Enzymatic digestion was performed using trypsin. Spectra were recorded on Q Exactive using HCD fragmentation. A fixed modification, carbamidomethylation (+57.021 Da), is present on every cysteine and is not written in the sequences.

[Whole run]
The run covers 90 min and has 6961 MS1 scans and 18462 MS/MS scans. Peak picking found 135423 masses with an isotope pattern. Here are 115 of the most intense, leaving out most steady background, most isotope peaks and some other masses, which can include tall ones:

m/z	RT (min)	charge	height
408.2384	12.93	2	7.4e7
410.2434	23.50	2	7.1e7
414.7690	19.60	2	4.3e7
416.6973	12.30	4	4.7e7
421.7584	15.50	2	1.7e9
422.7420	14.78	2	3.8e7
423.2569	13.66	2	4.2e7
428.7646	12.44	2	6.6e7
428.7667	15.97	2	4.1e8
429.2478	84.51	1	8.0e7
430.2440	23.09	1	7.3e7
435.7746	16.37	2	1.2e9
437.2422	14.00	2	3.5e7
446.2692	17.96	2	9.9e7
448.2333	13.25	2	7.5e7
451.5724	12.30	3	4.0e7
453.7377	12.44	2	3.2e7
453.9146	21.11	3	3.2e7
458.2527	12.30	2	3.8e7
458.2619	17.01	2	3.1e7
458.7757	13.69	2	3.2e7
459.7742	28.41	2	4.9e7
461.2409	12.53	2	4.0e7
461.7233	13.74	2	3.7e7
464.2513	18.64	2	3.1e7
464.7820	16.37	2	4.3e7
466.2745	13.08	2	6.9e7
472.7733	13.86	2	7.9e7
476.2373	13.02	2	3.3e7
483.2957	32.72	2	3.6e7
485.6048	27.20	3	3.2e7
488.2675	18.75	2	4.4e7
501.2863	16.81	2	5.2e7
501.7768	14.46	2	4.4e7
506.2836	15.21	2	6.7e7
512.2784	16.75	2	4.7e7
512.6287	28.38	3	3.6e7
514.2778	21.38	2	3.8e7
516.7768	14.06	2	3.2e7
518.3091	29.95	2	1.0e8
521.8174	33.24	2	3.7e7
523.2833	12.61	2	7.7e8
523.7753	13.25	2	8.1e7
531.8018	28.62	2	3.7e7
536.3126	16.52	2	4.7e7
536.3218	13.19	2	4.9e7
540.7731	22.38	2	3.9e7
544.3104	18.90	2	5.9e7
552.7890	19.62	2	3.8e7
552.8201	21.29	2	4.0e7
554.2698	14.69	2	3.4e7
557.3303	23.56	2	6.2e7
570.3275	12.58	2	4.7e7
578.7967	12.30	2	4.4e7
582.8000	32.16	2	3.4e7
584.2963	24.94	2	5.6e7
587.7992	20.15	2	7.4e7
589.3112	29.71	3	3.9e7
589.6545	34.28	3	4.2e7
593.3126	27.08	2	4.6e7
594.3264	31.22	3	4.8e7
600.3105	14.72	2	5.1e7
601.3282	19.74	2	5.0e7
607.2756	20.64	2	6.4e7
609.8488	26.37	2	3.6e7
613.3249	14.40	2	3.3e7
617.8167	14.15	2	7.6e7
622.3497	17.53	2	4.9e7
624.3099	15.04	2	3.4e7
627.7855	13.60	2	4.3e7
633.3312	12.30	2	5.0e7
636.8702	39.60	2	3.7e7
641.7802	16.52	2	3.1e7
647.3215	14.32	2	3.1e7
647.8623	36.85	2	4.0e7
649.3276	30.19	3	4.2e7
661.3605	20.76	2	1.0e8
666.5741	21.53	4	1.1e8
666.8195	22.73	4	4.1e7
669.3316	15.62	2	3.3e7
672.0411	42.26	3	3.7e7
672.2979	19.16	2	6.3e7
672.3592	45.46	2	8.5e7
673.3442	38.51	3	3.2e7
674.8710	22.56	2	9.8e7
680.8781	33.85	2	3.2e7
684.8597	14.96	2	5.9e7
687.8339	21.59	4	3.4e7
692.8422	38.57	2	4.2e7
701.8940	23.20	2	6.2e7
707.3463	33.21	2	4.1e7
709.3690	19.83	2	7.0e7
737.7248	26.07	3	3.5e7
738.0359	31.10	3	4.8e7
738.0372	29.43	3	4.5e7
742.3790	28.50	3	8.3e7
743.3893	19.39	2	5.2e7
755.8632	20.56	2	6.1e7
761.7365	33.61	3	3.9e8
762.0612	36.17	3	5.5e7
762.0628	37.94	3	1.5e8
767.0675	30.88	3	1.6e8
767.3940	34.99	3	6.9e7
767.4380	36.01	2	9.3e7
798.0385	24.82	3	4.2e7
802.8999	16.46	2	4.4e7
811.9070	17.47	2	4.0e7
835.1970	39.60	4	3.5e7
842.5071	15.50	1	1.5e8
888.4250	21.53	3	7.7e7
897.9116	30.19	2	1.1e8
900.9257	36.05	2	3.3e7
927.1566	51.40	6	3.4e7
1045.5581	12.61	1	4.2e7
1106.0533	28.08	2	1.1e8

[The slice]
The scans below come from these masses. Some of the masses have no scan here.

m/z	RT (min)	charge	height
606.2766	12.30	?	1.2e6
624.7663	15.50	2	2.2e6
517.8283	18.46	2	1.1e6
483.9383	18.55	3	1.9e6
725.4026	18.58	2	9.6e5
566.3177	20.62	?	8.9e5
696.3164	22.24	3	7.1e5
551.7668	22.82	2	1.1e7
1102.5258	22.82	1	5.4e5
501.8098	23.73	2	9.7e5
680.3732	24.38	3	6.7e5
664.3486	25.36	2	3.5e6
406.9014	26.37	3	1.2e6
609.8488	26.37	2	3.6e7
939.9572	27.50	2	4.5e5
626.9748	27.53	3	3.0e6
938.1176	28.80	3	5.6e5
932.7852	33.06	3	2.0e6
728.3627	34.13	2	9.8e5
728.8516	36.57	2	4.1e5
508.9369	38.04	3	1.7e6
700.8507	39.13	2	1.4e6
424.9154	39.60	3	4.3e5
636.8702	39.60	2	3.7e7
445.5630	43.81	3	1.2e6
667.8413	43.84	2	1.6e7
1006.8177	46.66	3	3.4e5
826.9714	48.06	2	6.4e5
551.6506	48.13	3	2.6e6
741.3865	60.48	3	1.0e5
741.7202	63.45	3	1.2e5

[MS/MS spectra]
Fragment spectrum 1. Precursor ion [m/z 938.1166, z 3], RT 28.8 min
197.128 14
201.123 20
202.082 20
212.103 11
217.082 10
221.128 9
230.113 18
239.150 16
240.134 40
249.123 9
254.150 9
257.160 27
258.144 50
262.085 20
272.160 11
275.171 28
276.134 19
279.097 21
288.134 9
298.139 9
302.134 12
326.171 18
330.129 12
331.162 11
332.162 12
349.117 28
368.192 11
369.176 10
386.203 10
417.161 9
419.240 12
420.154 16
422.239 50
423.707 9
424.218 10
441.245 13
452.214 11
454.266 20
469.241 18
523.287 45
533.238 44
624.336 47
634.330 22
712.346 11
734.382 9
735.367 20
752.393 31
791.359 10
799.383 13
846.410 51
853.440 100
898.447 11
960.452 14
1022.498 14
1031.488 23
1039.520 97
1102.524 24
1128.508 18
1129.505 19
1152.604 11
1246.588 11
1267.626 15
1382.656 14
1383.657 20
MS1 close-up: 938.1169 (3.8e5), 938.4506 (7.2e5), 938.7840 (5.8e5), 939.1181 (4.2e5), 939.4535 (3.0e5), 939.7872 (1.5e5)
Peak annotations: 197.128 = int PV; 201.123 = int LS; 202.082 = int SN; 212.103 = int TQ-18; 217.082 = int ES; 221.128 = int TF-28; 230.113 = int TQ; 249.123 = int TF; 254.150 = b3-18; 257.160 = y2-18; 258.144 = y2-17; 262.085 = int NM(ox); 272.160 = b3; 275.171 = y2; 276.134 = int FQ; 288.134 = int WT; 302.134 = int SVD; 326.171 = int PVE; 330.129 = int VDD; 331.162 = int TQT; 349.117 = int SNM(ox); 368.192 = b4-18; 369.176 = b4-17; 386.203 = b4; 417.161 = int SVDD; 422.239 = y3; 454.266 = int PVEK; 469.241 = b5-64; 523.287 = y4; 533.238 = b5; 624.336 = y5; 712.346 = int PVEKEE; 734.382 = y6-18; 735.367 = y6-17; 752.393 = y6; 853.440 = y7; 1022.498 = y8-17; 1039.520 = y8; 1152.604 = y9; 1267.626 = y10; 1382.656 = y11; 1383.657 = y11 isotope
Possible peptides: {"ALSNM(ox)PVEKEESVDDIWTQTTFQK": "99%"}

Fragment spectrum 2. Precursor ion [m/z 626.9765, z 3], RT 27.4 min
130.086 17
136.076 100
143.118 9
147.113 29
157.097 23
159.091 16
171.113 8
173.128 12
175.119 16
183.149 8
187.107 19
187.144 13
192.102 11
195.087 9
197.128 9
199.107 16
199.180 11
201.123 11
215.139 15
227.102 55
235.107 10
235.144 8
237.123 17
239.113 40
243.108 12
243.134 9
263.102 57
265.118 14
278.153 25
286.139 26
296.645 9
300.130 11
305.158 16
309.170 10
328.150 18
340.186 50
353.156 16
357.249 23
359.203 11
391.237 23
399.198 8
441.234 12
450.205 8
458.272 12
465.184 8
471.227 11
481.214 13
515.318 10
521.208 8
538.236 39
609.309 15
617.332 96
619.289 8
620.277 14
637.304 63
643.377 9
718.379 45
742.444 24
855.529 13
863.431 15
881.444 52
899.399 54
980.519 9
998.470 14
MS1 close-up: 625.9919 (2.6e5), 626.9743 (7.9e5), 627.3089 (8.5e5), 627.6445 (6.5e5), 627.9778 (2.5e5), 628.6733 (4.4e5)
Peak annotations: 130.086 = y1-17; 136.076 = imm. Y; 147.113 = y1; 157.097 = int GV; 171.113 = int TP-28; 199.107 = int TP; 215.139 = int EI-28; 227.102 = int PE; 235.107 = int FD-28; 237.123 = int YT-28; 239.113 = b2; 243.108 = int NQ; 243.134 = int EI; 263.102 = int FD; 265.118 = int YT; 278.153 = y2; 300.130 = int NQG; 309.170 = y5(2+); 328.150 = int TPE; 340.186 = int PEI; 353.156 = b3; 391.237 = y3; 399.198 = int NQGV; 441.234 = int TPEI; 450.205 = b8(2+); 471.227 = int PEIM; 481.214 = b4; 521.208 = b5-17; 538.236 = b5; 609.309 = a6; 617.332 = y5; 619.289 = b6-18; 620.277 = b6-17; 637.304 = b6; 718.379 = y6; 863.431 = y7-18; 881.444 = y7; 899.399 = b8; 980.519 = y8; 998.470 = b9
Possible peptides: {"THNQGVFDVYTPEIMK": "99%"}

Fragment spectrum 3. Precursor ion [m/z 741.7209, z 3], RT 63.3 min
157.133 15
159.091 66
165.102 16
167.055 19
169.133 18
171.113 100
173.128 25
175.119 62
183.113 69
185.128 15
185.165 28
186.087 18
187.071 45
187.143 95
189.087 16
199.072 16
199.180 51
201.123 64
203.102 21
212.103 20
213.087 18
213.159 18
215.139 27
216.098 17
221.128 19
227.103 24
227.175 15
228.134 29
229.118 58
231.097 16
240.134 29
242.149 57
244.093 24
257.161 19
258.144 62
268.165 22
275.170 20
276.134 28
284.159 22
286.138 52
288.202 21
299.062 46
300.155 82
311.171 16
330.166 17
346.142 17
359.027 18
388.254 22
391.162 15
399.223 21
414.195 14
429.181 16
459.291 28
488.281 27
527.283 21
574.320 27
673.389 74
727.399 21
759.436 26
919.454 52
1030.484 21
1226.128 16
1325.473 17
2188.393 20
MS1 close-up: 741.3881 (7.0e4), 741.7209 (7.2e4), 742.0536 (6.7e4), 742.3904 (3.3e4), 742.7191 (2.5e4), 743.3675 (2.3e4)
Peak annotations: 171.113 = b2; 228.134 = int VAG; 257.161 = y2-18; 258.144 = y2-17; 275.170 = y2; 286.138 = int GEV; 300.155 = b3; 346.142 = int DMV; 388.254 = y3; 391.162 = int FQD; 399.223 = b4; 459.291 = y4; 527.283 = b6; 574.320 = y5; 673.389 = y6; 727.399 = b8; 919.454 = y8; 1030.484 = y9-17
Possible peptides: {"LGEVAGVTVTTFQDMVDALQK picked at isotope +1": "99%"}

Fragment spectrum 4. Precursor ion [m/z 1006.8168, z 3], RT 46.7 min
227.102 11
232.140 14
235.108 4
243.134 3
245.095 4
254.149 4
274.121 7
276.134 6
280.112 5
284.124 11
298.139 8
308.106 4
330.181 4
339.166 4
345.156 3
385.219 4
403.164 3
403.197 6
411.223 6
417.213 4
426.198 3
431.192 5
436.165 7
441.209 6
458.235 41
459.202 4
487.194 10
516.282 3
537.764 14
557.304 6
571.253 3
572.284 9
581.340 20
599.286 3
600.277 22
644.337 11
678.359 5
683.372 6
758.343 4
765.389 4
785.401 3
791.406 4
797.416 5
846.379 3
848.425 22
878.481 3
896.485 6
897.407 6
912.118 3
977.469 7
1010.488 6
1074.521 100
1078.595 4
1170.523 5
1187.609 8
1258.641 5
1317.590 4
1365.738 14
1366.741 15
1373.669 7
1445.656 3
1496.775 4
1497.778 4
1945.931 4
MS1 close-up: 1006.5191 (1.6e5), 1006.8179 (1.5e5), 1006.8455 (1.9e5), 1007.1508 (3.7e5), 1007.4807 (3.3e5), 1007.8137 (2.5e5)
Peak annotations: 227.102 = int PE; 232.140 = y2; 235.108 = int FS; 243.134 = int EL; 274.121 = int LC; 276.134 = int FQ; 280.112 = int CF-28; 284.124 = int PEG; 298.139 = int PAE; 308.106 = int CF; 403.164 = int ELC; 411.223 = int IPAE; 431.192 = int PEGF; 436.165 = int CFQ; 441.209 = y4-17; 458.235 = y4; 487.194 = b4; 537.764 = y10(2+); 557.304 = y5; 571.253 = int PAELC; 572.284 = a5; 600.277 = b5; 644.337 = y6; 791.406 = y7; 848.425 = y8; 897.407 = b8; 977.469 = y9; 1010.488 = b9; 1074.521 = y10; 1170.523 = b10; 1187.609 = y11; 1258.641 = y12; 1317.590 = b11; 1373.669 = y13; 1445.656 = b12
Possible peptides: {"YEGHIPAELCFQSLDALPEGFSVPEGR": "99%"}

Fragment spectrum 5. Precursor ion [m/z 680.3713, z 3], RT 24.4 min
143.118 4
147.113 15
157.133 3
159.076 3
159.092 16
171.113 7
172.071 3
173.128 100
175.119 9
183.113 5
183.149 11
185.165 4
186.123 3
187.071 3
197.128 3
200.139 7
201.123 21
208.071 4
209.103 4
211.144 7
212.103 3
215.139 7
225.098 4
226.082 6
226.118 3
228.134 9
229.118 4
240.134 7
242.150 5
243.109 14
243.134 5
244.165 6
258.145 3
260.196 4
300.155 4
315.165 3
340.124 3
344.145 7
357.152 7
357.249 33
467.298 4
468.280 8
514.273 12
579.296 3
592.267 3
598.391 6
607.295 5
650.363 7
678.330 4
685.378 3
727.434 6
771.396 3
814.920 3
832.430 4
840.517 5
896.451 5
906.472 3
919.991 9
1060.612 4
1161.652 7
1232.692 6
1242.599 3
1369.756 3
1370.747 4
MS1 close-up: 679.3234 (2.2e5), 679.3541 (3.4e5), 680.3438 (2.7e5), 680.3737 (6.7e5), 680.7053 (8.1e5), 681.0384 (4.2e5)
Peak annotations: 147.113 = y1; 159.076 = int TG; 173.128 = a2; 183.113 = b2-18; 183.149 = int PI-28; 200.139 = int IN-28; 201.123 = b2; 209.103 = int HA; 211.144 = int PI; 215.139 = int LE-28; 226.118 = int QP; 228.134 = int IN; 242.150 = int IQ; 243.109 = int NQ; 243.134 = int LE; 260.196 = y2; 315.165 = b3; 357.152 = int NQN; 357.249 = y3; 467.298 = y4-18; 468.280 = y4-17; 598.391 = y5; 685.378 = y12(2+); 727.434 = y6; 840.517 = y7; 919.991 = y16(2+); 1060.612 = y9; 1161.652 = y10; 1232.692 = y11; 1369.756 = y12
Possible peptides: {"SINQNLHATGYLEIQPIK": "99%"}

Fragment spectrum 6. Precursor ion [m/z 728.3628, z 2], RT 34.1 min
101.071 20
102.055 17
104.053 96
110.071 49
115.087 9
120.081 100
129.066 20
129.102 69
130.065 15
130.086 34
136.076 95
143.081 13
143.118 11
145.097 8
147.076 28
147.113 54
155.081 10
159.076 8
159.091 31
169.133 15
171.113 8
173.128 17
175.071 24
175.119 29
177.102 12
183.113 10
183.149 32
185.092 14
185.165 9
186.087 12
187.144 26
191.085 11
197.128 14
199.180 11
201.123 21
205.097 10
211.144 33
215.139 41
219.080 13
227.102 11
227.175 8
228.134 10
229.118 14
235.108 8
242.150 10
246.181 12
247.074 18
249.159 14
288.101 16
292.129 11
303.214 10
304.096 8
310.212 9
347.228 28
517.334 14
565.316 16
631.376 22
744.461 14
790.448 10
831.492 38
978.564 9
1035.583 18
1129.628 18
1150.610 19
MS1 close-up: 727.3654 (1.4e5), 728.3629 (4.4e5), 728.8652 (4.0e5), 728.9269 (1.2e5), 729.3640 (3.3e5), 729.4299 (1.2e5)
Peak annotations: 104.053 = imm. M; 120.081 = imm. F; 129.102 = y1-18; 130.086 = y1-17; 147.076 = a2; 147.113 = y1; 175.071 = b2; 246.181 = y2; 288.101 = b3-18; 292.129 = int GFS; 304.096 = int MDG; 347.228 = y3; 517.334 = y5; 631.376 = y6; 744.461 = y7; 831.492 = y8; 978.564 = y9; 1035.583 = y10; 1150.610 = y11
Possible peptides: {"SSMDGFSLNGLTVK": "99%"}

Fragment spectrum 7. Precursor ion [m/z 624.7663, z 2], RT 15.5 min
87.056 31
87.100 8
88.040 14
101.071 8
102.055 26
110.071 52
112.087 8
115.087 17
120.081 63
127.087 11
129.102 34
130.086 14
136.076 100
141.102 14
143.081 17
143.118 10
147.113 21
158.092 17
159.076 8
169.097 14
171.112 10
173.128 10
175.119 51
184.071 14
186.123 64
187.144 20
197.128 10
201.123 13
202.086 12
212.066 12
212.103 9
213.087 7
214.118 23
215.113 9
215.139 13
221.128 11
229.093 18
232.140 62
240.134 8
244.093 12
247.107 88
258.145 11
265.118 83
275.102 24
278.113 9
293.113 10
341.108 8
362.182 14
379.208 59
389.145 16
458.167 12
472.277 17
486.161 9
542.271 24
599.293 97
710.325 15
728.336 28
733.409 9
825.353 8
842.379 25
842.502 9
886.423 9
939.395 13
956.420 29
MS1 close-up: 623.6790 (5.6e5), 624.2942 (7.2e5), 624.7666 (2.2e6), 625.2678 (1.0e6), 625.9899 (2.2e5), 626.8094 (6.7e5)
Peak annotations: 87.056 = imm. N; 102.055 = a1; 112.087 = imm. R-17; 120.081 = imm. F; 136.076 = imm. Y; 158.092 = y1-17; 175.119 = y1; 215.113 = y2-17; 229.093 = int NN; 232.140 = y2; 244.093 = int NE; 265.118 = a2; 275.102 = b2-18; 278.113 = int YN; 293.113 = b2; 362.182 = y3-17; 379.208 = y3; 389.145 = b3-18; 542.271 = y4; 599.293 = y5; 710.325 = y6-18; 728.336 = y6; 825.353 = y7-17; 842.379 = y7; 939.395 = y8-17; 956.420 = y8
Possible peptides: {"EYNNEGYFGR": "99%"}

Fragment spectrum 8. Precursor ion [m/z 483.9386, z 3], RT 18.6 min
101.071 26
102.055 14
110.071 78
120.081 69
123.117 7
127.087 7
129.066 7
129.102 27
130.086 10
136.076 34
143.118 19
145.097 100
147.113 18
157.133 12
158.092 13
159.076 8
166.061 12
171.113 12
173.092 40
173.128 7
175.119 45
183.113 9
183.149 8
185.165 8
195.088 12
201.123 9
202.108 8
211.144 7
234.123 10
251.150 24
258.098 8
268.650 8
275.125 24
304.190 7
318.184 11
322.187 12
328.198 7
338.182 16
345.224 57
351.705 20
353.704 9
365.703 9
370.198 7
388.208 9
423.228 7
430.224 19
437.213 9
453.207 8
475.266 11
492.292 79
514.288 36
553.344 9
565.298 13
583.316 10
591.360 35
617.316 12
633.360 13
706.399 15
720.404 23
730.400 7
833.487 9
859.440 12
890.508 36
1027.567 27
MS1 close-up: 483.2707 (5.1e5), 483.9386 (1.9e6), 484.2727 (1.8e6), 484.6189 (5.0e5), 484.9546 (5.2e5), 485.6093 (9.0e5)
Peak annotations: 102.055 = imm. E; 110.071 = imm. H; 120.081 = imm. F; 143.118 = int GL-28; 145.097 = a2; 158.092 = y1-17; 171.113 = int GL; 173.092 = b2; 175.119 = y1; 195.088 = int HG; 251.150 = int IH; 275.125 = int HH; 322.187 = int AIH; 328.198 = y3-17; 345.224 = y3; 365.703 = b7(2+); 388.208 = int IHH; 430.224 = b8(2+); 437.213 = int HGLE; 475.266 = y4-17; 492.292 = y4; 514.288 = y9(2+); 591.360 = y5; 617.316 = b6; 720.404 = y6; 730.400 = b7; 833.487 = y7; 859.440 = b8; 890.508 = y8; 1027.567 = y9
Possible peptides: {"TAIHHGLEVFGIR": "99%"}

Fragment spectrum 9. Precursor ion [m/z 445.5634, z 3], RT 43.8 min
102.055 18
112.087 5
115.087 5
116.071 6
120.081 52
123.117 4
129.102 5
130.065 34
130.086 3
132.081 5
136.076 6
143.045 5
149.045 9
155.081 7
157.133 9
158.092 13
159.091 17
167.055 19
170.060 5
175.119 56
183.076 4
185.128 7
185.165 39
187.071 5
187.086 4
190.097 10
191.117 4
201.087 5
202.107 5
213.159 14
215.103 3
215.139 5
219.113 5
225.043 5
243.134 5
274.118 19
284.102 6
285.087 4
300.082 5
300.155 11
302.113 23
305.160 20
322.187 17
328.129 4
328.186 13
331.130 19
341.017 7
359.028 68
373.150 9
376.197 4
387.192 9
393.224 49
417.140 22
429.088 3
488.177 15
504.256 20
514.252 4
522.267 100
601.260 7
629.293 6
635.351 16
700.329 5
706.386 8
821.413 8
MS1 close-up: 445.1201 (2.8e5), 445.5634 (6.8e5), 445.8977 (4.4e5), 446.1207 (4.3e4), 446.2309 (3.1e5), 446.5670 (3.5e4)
Peak annotations: 102.055 = imm. E; 112.087 = imm. R-17; 120.081 = imm. F; 158.092 = y1-17; 175.119 = y1; 305.160 = y2-17; 322.187 = y2; 376.197 = y3-17; 393.224 = y3; 504.256 = y4-18; 522.267 = y4; 601.260 = b6; 635.351 = y5; 700.329 = b7
Possible peptides: {"DSIPGMVIEAFR": "95%"}

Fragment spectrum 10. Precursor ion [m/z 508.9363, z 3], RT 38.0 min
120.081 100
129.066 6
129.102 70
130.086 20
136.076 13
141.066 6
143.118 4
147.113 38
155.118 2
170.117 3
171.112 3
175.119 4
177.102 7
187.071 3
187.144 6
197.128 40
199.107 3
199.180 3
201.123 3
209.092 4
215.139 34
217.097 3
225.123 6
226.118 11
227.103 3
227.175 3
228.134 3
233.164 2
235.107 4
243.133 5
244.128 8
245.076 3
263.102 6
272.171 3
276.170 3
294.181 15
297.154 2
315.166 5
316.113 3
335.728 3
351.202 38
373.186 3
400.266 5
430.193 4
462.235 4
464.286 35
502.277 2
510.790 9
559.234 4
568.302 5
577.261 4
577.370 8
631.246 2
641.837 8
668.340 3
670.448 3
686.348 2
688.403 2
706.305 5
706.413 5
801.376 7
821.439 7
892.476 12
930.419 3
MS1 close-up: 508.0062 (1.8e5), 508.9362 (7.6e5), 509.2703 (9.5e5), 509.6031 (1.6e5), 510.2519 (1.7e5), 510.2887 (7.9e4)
Peak annotations: 120.081 = imm. F; 129.102 = y1-18; 130.086 = y1-17; 143.118 = int LG-28; 147.113 = y1; 171.112 = int LG; 187.071 = int AD; 199.180 = int IL-28; 215.139 = a2; 225.123 = b2-18; 227.175 = int IL; 235.107 = int FD-28; 243.133 = b2; 244.128 = int DK; 245.076 = int DE; 263.102 = int FD; 276.170 = y2-18; 294.181 = y2; 315.166 = int DKA; 316.113 = int ADE; 351.202 = y3; 430.193 = int DKAD; 462.235 = int FDKA; 464.286 = y4; 502.277 = y9-17(2+); 510.790 = y9(2+); 568.302 = y10(2+); 577.370 = y5; 641.837 = y11(2+); 686.348 = b6-18; 688.403 = y6-18; 706.413 = y6; 801.376 = b7-18; 821.439 = y7; 892.476 = y8; 930.419 = b8-18
Possible peptides: {"ELFDKADEILGFK": "99%"}

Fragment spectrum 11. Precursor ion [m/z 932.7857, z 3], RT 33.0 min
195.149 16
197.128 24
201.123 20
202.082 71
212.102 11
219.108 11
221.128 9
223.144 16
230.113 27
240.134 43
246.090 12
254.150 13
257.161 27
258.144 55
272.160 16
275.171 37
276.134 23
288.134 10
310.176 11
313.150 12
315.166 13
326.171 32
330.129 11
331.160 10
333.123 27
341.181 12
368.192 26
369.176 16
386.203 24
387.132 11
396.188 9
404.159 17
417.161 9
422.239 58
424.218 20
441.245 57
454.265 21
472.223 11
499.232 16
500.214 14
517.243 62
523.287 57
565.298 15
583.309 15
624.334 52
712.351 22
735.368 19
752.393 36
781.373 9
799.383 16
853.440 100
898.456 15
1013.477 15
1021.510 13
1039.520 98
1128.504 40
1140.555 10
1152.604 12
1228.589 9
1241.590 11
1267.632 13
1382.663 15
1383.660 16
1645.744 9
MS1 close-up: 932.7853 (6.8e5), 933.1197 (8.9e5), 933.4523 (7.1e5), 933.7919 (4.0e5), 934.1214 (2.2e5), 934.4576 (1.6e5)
Relative to scan 1, this peptide measures about 15.99 Da lighter. The peaks in common include scan 1's y4, y5, y6, y7, y8, y9, y10 and y11. Moved by the same mass: that scan's b5 to 517.243.
Peak annotations: 197.128 = int PV; 201.123 = int LS; 202.082 = int SN; 212.102 = int TQ-18; 230.113 = int TQ; 246.090 = int NM; 254.150 = b3-18; 257.161 = y2-18; 258.144 = y2-17; 272.160 = b3; 275.171 = y2; 276.134 = int FQ; 288.134 = int WT; 313.150 = int TQT-18; 315.166 = int LSN; 326.171 = int PVE; 330.129 = int VDD; 331.160 = int TQT; 333.123 = int SNM; 368.192 = b4-18; 369.176 = b4-17; 386.203 = b4; 417.161 = int SVDD; 422.239 = y3; 454.265 = int PVEK; 499.232 = b5-18; 500.214 = b5-17; 517.243 = b5; 523.287 = y4; 583.309 = int PVEKE; 624.334 = y5; 712.351 = int PVEKEE; 735.368 = y6-17; 752.393 = y6; 853.440 = y7; 1021.510 = y8-18; 1039.520 = y8; 1140.555 = y19(2+); 1152.604 = y9; 1228.589 = b11; 1267.632 = y10; 1382.663 = y11; 1383.660 = y11 isotope
Possible peptides: {"ALSNMPVEKEESVDDIWTQTTFQK": "99%"}

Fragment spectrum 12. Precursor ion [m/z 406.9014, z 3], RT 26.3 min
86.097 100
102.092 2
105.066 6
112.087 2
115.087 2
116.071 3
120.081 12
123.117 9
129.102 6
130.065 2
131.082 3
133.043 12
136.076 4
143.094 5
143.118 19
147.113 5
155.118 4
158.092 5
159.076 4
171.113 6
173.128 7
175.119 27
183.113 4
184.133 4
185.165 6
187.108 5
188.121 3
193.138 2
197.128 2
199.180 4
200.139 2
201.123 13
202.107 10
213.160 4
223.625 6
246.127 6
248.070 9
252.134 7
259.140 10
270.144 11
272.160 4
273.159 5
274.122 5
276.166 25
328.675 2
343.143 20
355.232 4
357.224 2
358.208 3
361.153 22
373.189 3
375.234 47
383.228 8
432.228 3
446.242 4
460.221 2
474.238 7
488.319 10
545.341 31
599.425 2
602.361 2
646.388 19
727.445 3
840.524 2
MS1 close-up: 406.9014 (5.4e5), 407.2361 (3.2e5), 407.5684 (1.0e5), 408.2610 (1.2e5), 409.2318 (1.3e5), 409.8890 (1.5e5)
Peak annotations: 86.097 = imm. L/I; 112.087 = imm. R-17; 131.082 = int TG-28; 133.043 = imm. C(cam); 143.118 = int GL-28; 158.092 = y1-17; 159.076 = int TG; 171.113 = int GL; 173.128 = a2; 175.119 = y1; 183.113 = b2-18; 185.165 = int LV-28; 188.121 = y3(2+); 201.123 = b2; 213.160 = int LV; 246.127 = int CL-28; 248.070 = int SC; 259.140 = y2-17; 272.160 = int TGL; 274.122 = int CL; 276.166 = y2; 343.143 = b3-18; 357.224 = y3-18; 358.208 = y3-17; 361.153 = b3; 373.189 = int CLV; 375.234 = y3; 446.242 = a4; 460.221 = int SCLV; 474.238 = b4; 488.319 = y4; 545.341 = y5; 646.388 = y6; 727.445 = y7-18; 840.524 = y8-18
Possible peptides: {"LSCLVTGLVTR": "99%"}

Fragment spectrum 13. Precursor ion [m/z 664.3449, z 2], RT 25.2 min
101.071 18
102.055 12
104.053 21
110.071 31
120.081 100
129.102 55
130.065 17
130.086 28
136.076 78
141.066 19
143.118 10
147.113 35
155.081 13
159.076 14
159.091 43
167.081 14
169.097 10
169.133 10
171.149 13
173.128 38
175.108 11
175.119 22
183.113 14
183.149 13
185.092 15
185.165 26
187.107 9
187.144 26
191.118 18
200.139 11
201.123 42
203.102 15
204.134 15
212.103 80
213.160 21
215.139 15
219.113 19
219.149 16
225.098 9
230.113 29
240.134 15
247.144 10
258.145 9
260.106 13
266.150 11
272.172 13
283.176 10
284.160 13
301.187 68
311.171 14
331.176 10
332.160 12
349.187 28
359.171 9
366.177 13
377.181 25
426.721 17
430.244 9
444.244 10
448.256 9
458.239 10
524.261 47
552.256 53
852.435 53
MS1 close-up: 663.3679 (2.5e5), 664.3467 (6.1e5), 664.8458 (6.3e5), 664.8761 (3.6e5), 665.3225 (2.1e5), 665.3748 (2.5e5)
Peak annotations: 120.081 = imm. F; 129.102 = y1-18; 130.086 = y1-17; 141.066 = b2-18; 147.113 = y1; 159.076 = b2; 159.091 = imm. W; 187.107 = y2-17; 204.134 = y2; 212.103 = b3-18; 230.113 = b3; 283.176 = y3-18; 284.160 = y3-17; 301.187 = y3; 311.171 = int VPGG; 349.187 = a4; 359.171 = b4-18; 366.177 = int PGGPG; 377.181 = b4; 426.721 = y9(2+); 458.239 = b5-18; 552.256 = int PGGPGW; 852.435 = y9
Possible peptides: {"GTAFVPGGPGWPGK": "99%"}

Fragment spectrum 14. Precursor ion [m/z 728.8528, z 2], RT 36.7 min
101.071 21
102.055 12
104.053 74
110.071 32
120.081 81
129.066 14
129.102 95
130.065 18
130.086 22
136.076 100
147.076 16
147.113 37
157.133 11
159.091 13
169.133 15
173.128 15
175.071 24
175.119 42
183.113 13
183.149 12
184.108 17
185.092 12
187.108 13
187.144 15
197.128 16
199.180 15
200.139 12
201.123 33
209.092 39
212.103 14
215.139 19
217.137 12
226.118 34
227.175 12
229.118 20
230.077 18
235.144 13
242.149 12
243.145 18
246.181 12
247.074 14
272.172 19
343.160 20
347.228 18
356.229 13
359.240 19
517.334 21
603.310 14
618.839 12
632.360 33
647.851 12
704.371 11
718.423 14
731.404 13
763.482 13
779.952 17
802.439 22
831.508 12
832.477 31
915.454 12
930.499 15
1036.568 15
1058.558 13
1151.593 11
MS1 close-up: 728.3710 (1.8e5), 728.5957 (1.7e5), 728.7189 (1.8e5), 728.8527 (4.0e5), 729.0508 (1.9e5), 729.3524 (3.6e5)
Against scan 6, this peptide measures about 0.98 Da heavier. Recurring here: scan 6's b2, y1, y2, y3 and y5. Shifted by that mass: that scan's y6 to 632.360, y8 to 832.477, y10 to 1036.568, y11 to 1151.593.
Peak annotations: 104.053 = imm. M; 120.081 = imm. F; 129.102 = y1-18; 130.086 = y1-17; 147.076 = a2; 147.113 = y1; 175.071 = b2; 246.181 = y2; 347.228 = y3; 517.334 = y5; 632.360 = y6; 832.477 = y8; 1036.568 = y10; 1151.593 = y11
Possible peptides: {"SSMDGFSLN(deam)GLTVK": "99%"}

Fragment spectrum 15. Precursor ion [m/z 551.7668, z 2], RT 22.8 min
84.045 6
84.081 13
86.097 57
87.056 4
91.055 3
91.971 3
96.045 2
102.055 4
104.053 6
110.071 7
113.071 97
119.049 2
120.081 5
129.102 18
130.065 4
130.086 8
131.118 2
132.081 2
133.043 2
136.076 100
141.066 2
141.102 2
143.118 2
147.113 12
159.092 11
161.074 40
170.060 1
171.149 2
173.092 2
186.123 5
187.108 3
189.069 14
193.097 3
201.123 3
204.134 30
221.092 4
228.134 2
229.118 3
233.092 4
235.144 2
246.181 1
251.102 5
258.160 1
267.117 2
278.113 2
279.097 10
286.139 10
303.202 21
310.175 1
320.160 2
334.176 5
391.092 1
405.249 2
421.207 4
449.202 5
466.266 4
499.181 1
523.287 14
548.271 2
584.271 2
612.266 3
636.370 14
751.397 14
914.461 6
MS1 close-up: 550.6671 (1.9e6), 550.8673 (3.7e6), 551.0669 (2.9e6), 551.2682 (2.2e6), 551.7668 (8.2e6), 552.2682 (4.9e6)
Peak annotations: 84.081 = imm. K-17; 86.097 = imm. L/I; 104.053 = imm. M; 129.102 = y1-18; 130.086 = y1-17; 136.076 = imm. Y; 147.113 = y1; 161.074 = a2; 186.123 = y2-18; 187.108 = y2-17; 189.069 = b2; 193.097 = int GY-28; 201.123 = int DL-28; 204.134 = y2; 221.092 = int GY; 229.118 = int DL; 251.102 = int YD-28; 279.097 = int YD; 286.139 = int DLG; 303.202 = y3; 310.175 = y6-17(2+); 320.160 = int GYV; 334.176 = int LGY; 449.202 = int YDLG; 466.266 = y4; 523.287 = y5; 636.370 = y6; 751.397 = y7; 914.461 = y8
Possible peptides: {"GMYDLGYVGK": "99%"}

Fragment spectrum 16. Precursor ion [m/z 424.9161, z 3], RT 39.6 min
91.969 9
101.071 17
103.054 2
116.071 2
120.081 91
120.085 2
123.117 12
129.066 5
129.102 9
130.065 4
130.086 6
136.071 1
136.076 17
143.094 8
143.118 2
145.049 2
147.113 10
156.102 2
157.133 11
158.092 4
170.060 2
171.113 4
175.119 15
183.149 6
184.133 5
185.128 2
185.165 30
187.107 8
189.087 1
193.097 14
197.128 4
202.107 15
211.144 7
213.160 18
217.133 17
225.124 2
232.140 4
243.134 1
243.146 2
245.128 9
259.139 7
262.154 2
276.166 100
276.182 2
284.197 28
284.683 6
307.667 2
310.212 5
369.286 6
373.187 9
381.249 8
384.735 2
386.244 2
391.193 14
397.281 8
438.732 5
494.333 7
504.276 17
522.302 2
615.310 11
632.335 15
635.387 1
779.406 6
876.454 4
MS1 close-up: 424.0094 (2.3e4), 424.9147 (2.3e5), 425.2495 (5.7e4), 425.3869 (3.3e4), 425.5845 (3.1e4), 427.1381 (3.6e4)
Peak annotations: 101.071 = imm. Q; 120.081 = imm. F; 143.118 = int VA-28; 157.133 = int AL-28; 158.092 = y1-17; 171.113 = int VA; 175.119 = y1; 183.149 = int LP-28; 185.128 = int AL; 185.165 = a2; 211.144 = int LP; 213.160 = b2; 217.133 = int PF-28; 245.128 = int PF; 259.139 = y2-17; 276.166 = y2; 284.197 = b3; 307.667 = y5-18(2+); 369.286 = a4; 373.187 = y3-18; 381.249 = int VALP; 391.193 = y3; 397.281 = b4; 438.732 = y7(2+); 494.333 = b5; 504.276 = y4; 615.310 = y5-17; 632.335 = y5; 779.406 = y6; 876.454 = y7
Possible peptides: {"LVALPFQLDTR": "99%"}

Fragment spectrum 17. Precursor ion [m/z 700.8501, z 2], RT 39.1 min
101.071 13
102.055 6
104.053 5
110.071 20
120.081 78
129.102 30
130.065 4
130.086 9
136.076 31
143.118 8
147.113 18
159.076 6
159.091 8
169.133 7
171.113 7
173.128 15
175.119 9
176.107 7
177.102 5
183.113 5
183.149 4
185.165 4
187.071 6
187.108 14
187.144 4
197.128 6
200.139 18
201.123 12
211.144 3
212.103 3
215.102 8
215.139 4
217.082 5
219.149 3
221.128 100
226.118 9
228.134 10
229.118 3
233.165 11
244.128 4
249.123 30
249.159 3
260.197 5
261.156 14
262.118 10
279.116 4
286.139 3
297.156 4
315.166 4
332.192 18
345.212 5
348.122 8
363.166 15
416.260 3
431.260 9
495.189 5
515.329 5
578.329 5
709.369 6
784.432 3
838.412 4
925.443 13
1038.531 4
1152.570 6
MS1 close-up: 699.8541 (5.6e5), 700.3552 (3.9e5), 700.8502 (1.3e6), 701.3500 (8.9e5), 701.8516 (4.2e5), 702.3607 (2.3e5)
Peak annotations: 102.055 = imm. E; 104.053 = imm. M; 120.081 = imm. F; 129.102 = y1-18; 130.086 = y1-17; 143.118 = int VA-28; 147.113 = y1; 171.113 = int VA; 173.128 = int LS-28; 183.113 = int LS-18; 200.139 = int NL-28; 201.123 = int LS; 217.082 = int SE; 221.128 = a2; 228.134 = int NL; 244.128 = y2-17; 249.123 = b2; 261.156 = y2; 262.118 = int FN; 279.116 = int MF; 315.166 = y3-17; 332.192 = y3; 348.122 = int SEM; 363.166 = b3; 431.260 = y4; 495.189 = int SEMF; 578.329 = y5; 709.369 = y6; 838.412 = y7; 925.443 = y8; 1038.531 = y9; 1152.570 = y10
Possible peptides: {"TFNLSEMFVANK": "99%"}

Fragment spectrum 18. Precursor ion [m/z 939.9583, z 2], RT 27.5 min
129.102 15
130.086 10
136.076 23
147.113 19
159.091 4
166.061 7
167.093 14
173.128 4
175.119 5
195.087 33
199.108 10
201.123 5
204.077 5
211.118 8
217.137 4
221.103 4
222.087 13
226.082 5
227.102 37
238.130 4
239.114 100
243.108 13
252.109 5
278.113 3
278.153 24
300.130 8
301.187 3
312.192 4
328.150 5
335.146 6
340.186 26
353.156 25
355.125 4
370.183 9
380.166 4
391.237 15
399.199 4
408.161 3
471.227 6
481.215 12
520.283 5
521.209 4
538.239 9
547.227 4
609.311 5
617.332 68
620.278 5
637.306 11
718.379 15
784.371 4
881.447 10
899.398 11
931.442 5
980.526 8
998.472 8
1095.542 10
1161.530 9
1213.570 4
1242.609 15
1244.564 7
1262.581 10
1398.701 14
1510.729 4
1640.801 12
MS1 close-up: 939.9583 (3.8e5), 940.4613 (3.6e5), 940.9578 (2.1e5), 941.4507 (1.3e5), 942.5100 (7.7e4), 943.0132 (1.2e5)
Same neutral mass as scan 2, at another charge and at about the same time. The peaks in common include scan 2's b8, b9, y1, y2, y3, y5, y6 and y7.
Peak annotations: 129.102 = y1-18; 130.086 = y1-17; 136.076 = imm. Y; 147.113 = y1; 199.108 = int TP; 211.118 = a2; 221.103 = b2-18; 227.102 = int PE; 239.114 = b2; 243.108 = int NQ; 252.109 = int HN; 278.153 = y2; 300.130 = int NQG; 328.150 = int TPE; 335.146 = b3-18; 340.186 = int PEI; 353.156 = b3; 380.166 = int HNQ; 391.237 = y3; 399.199 = int NQGV; 471.227 = int PEIM; 481.215 = b4; 520.283 = y4; 521.209 = b5-17; 538.239 = b5; 609.311 = a6; 617.332 = y5; 620.278 = b6-17; 637.306 = b6; 718.379 = y6; 784.371 = b7; 881.447 = y7; 899.398 = b8; 931.442 = precursor-17(2+); 998.472 = b9; 1095.542 = y9; 1161.530 = b10; 1242.609 = y10; 1244.564 = b11-18; 1262.581 = b11; 1398.701 = y12; 1640.801 = y14
Possible peptides: {"THNQGVFDVYTPEIMK": "99%"}

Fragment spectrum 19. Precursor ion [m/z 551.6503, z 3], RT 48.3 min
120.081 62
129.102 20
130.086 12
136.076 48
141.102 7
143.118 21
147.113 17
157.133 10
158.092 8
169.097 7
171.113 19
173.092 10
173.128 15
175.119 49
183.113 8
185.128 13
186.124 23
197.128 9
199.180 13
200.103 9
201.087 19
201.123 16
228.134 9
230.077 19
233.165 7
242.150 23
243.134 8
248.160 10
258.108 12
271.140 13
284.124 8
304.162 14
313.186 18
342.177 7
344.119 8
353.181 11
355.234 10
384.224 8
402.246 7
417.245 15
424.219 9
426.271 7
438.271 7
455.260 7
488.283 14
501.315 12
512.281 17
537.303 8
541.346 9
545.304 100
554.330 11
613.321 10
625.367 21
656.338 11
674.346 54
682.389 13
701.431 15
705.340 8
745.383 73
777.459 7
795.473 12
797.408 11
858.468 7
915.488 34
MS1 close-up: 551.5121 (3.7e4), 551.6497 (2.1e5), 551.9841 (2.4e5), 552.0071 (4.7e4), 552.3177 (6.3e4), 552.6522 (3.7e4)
Peak annotations: 143.118 = a2; 157.133 = int IA-28; 158.092 = y1-17; 171.113 = b2; 173.092 = int AE-28; 175.119 = y1; 185.128 = int IA; 200.103 = int AQ; 201.087 = int AE; 242.150 = int GIA; 243.134 = int LE; 258.108 = int AEG; 271.140 = int AAQ; 304.162 = y2; 313.186 = int QAL; 342.177 = int AAQA; 355.234 = b4; 384.224 = int IAAQ; 417.245 = y3; 426.271 = b5; 488.283 = y4; 537.303 = b6-17; 545.304 = y5; 554.330 = b6; 625.367 = b7; 656.338 = y6-18; 674.346 = y6; 745.383 = y7; 777.459 = b9-18; 795.473 = b9; 858.468 = y8; 915.488 = y9
Possible peptides: {"IGIAAQALGLAEGALER": "99%"}

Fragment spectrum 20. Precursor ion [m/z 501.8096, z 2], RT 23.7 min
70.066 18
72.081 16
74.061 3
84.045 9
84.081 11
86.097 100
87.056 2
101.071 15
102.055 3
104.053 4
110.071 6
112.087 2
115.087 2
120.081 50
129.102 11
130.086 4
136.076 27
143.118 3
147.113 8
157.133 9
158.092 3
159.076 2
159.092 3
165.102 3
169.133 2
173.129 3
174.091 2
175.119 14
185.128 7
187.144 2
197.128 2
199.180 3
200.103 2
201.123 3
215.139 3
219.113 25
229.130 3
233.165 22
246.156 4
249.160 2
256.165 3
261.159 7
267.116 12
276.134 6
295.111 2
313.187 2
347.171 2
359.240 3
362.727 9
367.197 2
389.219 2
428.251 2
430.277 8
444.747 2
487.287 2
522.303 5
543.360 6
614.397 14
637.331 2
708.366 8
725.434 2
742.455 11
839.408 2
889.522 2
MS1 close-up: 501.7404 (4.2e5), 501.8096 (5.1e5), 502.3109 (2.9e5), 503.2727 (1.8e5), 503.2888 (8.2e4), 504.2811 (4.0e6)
Peak annotations: 84.045 = imm. Q-17; 86.097 = imm. L/I; 101.071 = imm. Q; 112.087 = imm. R-17; 120.081 = imm. F; 157.133 = int AI-28; 158.092 = y1-17; 175.119 = y1; 185.128 = int AI; 200.103 = int QA; 229.130 = y2-17; 233.165 = a2; 246.156 = y2; 256.165 = int AIA; 261.159 = b2; 276.134 = int FQ; 313.187 = int QAI; 347.171 = int FQA; 359.240 = y3; 389.219 = b3; 430.277 = y4; 543.360 = y5; 614.397 = y6; 725.434 = y7-17; 742.455 = y7; 889.522 = y8
Possible peptides: {"IFQAIAIAR": "50%", "IFQALAIAR": "50%"}
Mass alone cannot separate the I and L versions.

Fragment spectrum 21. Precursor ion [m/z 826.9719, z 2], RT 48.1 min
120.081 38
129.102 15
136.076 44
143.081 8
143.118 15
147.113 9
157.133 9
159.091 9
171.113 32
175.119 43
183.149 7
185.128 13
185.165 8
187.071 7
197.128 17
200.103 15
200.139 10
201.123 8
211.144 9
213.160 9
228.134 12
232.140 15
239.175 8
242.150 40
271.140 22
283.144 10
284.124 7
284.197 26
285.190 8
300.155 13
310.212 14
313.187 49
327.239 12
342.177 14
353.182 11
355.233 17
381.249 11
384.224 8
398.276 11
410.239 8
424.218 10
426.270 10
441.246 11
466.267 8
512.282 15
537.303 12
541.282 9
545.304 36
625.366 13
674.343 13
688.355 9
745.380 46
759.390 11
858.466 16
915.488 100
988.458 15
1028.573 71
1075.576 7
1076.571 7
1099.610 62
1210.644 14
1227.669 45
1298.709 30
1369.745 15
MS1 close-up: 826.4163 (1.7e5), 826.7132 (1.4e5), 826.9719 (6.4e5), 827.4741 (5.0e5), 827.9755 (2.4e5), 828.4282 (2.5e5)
The same neutral mass as scan 19, at another charge and at about the same time. Recurring here: scan 19's b5, b7, y1, y5, y6, y7, y8 and y9.
Peak annotations: 143.081 = int AA; 143.118 = a2; 157.133 = int IA-28; 171.113 = b2; 175.119 = y1; 185.128 = int IA; 187.071 = int EG; 200.103 = int AQ; 242.150 = int GIA; 271.140 = int AAQ; 284.197 = b3; 313.187 = int QAL; 327.239 = a4; 342.177 = int AAQA; 355.233 = b4; 384.224 = int IAAQ; 398.276 = a5; 426.270 = b5; 537.303 = b6-17; 545.304 = y5; 625.366 = b7; 674.343 = y6; 745.380 = y7; 858.466 = y8; 915.488 = y9; 1028.573 = y10; 1099.610 = y11; 1210.644 = y12-17; 1227.669 = y12; 1298.709 = y13; 1369.745 = y14
Possible peptides: {"IGIAAQALGLAEGALER": "99%"}

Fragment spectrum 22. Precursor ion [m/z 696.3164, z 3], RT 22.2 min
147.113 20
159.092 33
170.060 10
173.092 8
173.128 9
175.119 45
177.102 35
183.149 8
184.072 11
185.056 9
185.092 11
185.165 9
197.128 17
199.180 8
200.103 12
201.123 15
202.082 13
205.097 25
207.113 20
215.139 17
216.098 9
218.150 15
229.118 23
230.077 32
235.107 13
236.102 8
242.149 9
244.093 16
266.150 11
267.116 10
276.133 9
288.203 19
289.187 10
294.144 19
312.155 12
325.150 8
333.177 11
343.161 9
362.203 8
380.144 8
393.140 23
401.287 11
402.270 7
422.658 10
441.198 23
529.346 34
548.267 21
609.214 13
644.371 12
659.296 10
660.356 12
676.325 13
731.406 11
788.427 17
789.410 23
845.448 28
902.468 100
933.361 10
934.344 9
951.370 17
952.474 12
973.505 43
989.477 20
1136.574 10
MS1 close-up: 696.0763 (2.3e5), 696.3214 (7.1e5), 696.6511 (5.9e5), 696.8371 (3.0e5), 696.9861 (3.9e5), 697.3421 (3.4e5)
Peak annotations: 175.119 = y1; 185.092 = int PS; 202.082 = a2; 207.113 = int AY-28; 216.098 = int DQ-28; 230.077 = b2; 235.107 = int AY; 242.149 = int QI; 244.093 = int DQ; 288.203 = y2; 343.161 = int PSSA; 380.144 = int DYT; 393.140 = b3; 401.287 = y3; 529.346 = y4; 609.214 = b5; 644.371 = y5; 731.406 = y6; 788.427 = y7; 845.448 = y8; 902.468 = y9; 933.361 = b9-18; 934.344 = b9-17; 951.370 = b9; 973.505 = y10; 1136.574 = y11
Possible peptides: {"NDYTDPSSAYAGGGSDQIIR": "99%"}

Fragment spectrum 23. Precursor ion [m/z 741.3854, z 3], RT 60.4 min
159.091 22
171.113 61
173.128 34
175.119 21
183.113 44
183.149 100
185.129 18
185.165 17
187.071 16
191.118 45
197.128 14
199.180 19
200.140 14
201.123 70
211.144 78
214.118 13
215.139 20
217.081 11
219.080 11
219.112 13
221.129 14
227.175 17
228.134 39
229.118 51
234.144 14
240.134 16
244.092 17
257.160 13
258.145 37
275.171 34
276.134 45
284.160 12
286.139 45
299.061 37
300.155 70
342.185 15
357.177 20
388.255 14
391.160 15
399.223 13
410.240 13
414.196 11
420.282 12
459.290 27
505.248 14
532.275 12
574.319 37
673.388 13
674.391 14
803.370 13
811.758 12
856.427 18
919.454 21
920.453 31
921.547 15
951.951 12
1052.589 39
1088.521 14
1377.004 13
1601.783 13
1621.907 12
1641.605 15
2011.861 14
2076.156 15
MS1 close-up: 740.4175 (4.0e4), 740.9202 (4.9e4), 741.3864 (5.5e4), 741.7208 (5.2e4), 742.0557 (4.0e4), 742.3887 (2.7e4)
Peak annotations: 171.113 = b2; 228.134 = int VAG; 257.160 = y2-18; 258.145 = y2-17; 275.171 = y2; 286.139 = int GEV; 300.155 = b3; 357.177 = int GEVA; 388.255 = y3; 391.160 = int FQD; 399.223 = b4; 459.290 = y4; 574.319 = y5; 673.388 = y6; 919.454 = y8
Possible peptides: {"LGEVAGVTVTTFQDMVDALQK": "90%"}

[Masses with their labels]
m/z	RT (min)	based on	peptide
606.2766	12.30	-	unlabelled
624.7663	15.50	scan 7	EYNNEGYFGR
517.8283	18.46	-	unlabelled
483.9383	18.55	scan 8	TAIHHGLEVFGIR
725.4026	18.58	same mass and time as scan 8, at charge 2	TAIHHGLEVFGIR
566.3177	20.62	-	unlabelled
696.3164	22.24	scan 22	NDYTDPSSAYAGGGSDQIIR
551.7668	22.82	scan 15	GMYDLGYVGK
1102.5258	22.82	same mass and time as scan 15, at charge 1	GMYDLGYVGK
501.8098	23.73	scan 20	IFQAIAIAR (I or L uncertain)
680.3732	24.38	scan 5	SINQNLHATGYLEIQPIK
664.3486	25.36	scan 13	GTAFVPGGPGWPGK
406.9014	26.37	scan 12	LSCLVTGLVTR
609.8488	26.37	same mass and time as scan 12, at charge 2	LSCLVTGLVTR
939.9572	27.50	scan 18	THNQGVFDVYTPEIMK
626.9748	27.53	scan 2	THNQGVFDVYTPEIMK
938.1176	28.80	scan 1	ALSNM(ox)PVEKEESVDDIWTQTTFQK
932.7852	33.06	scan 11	ALSNMPVEKEESVDDIWTQTTFQK
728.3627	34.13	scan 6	SSMDGFSLNGLTVK
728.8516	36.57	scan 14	SSMDGFSLN(deam)GLTVK
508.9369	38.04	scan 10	ELFDKADEILGFK
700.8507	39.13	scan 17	TFNLSEMFVANK
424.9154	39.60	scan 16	LVALPFQLDTR
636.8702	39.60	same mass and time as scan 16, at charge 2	LVALPFQLDTR
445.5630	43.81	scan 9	DSIPGMVIEAFR
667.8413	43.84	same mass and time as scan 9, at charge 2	DSIPGMVIEAFR
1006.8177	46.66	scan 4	YEGHIPAELCFQSLDALPEGFSVPEGR
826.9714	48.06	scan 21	IGIAAQALGLAEGALER
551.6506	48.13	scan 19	IGIAAQALGLAEGALER
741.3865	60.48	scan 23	LGEVAGVTVTTFQDMVDALQK
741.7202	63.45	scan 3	LGEVAGVTVTTFQDMVDALQK picked at isotope +1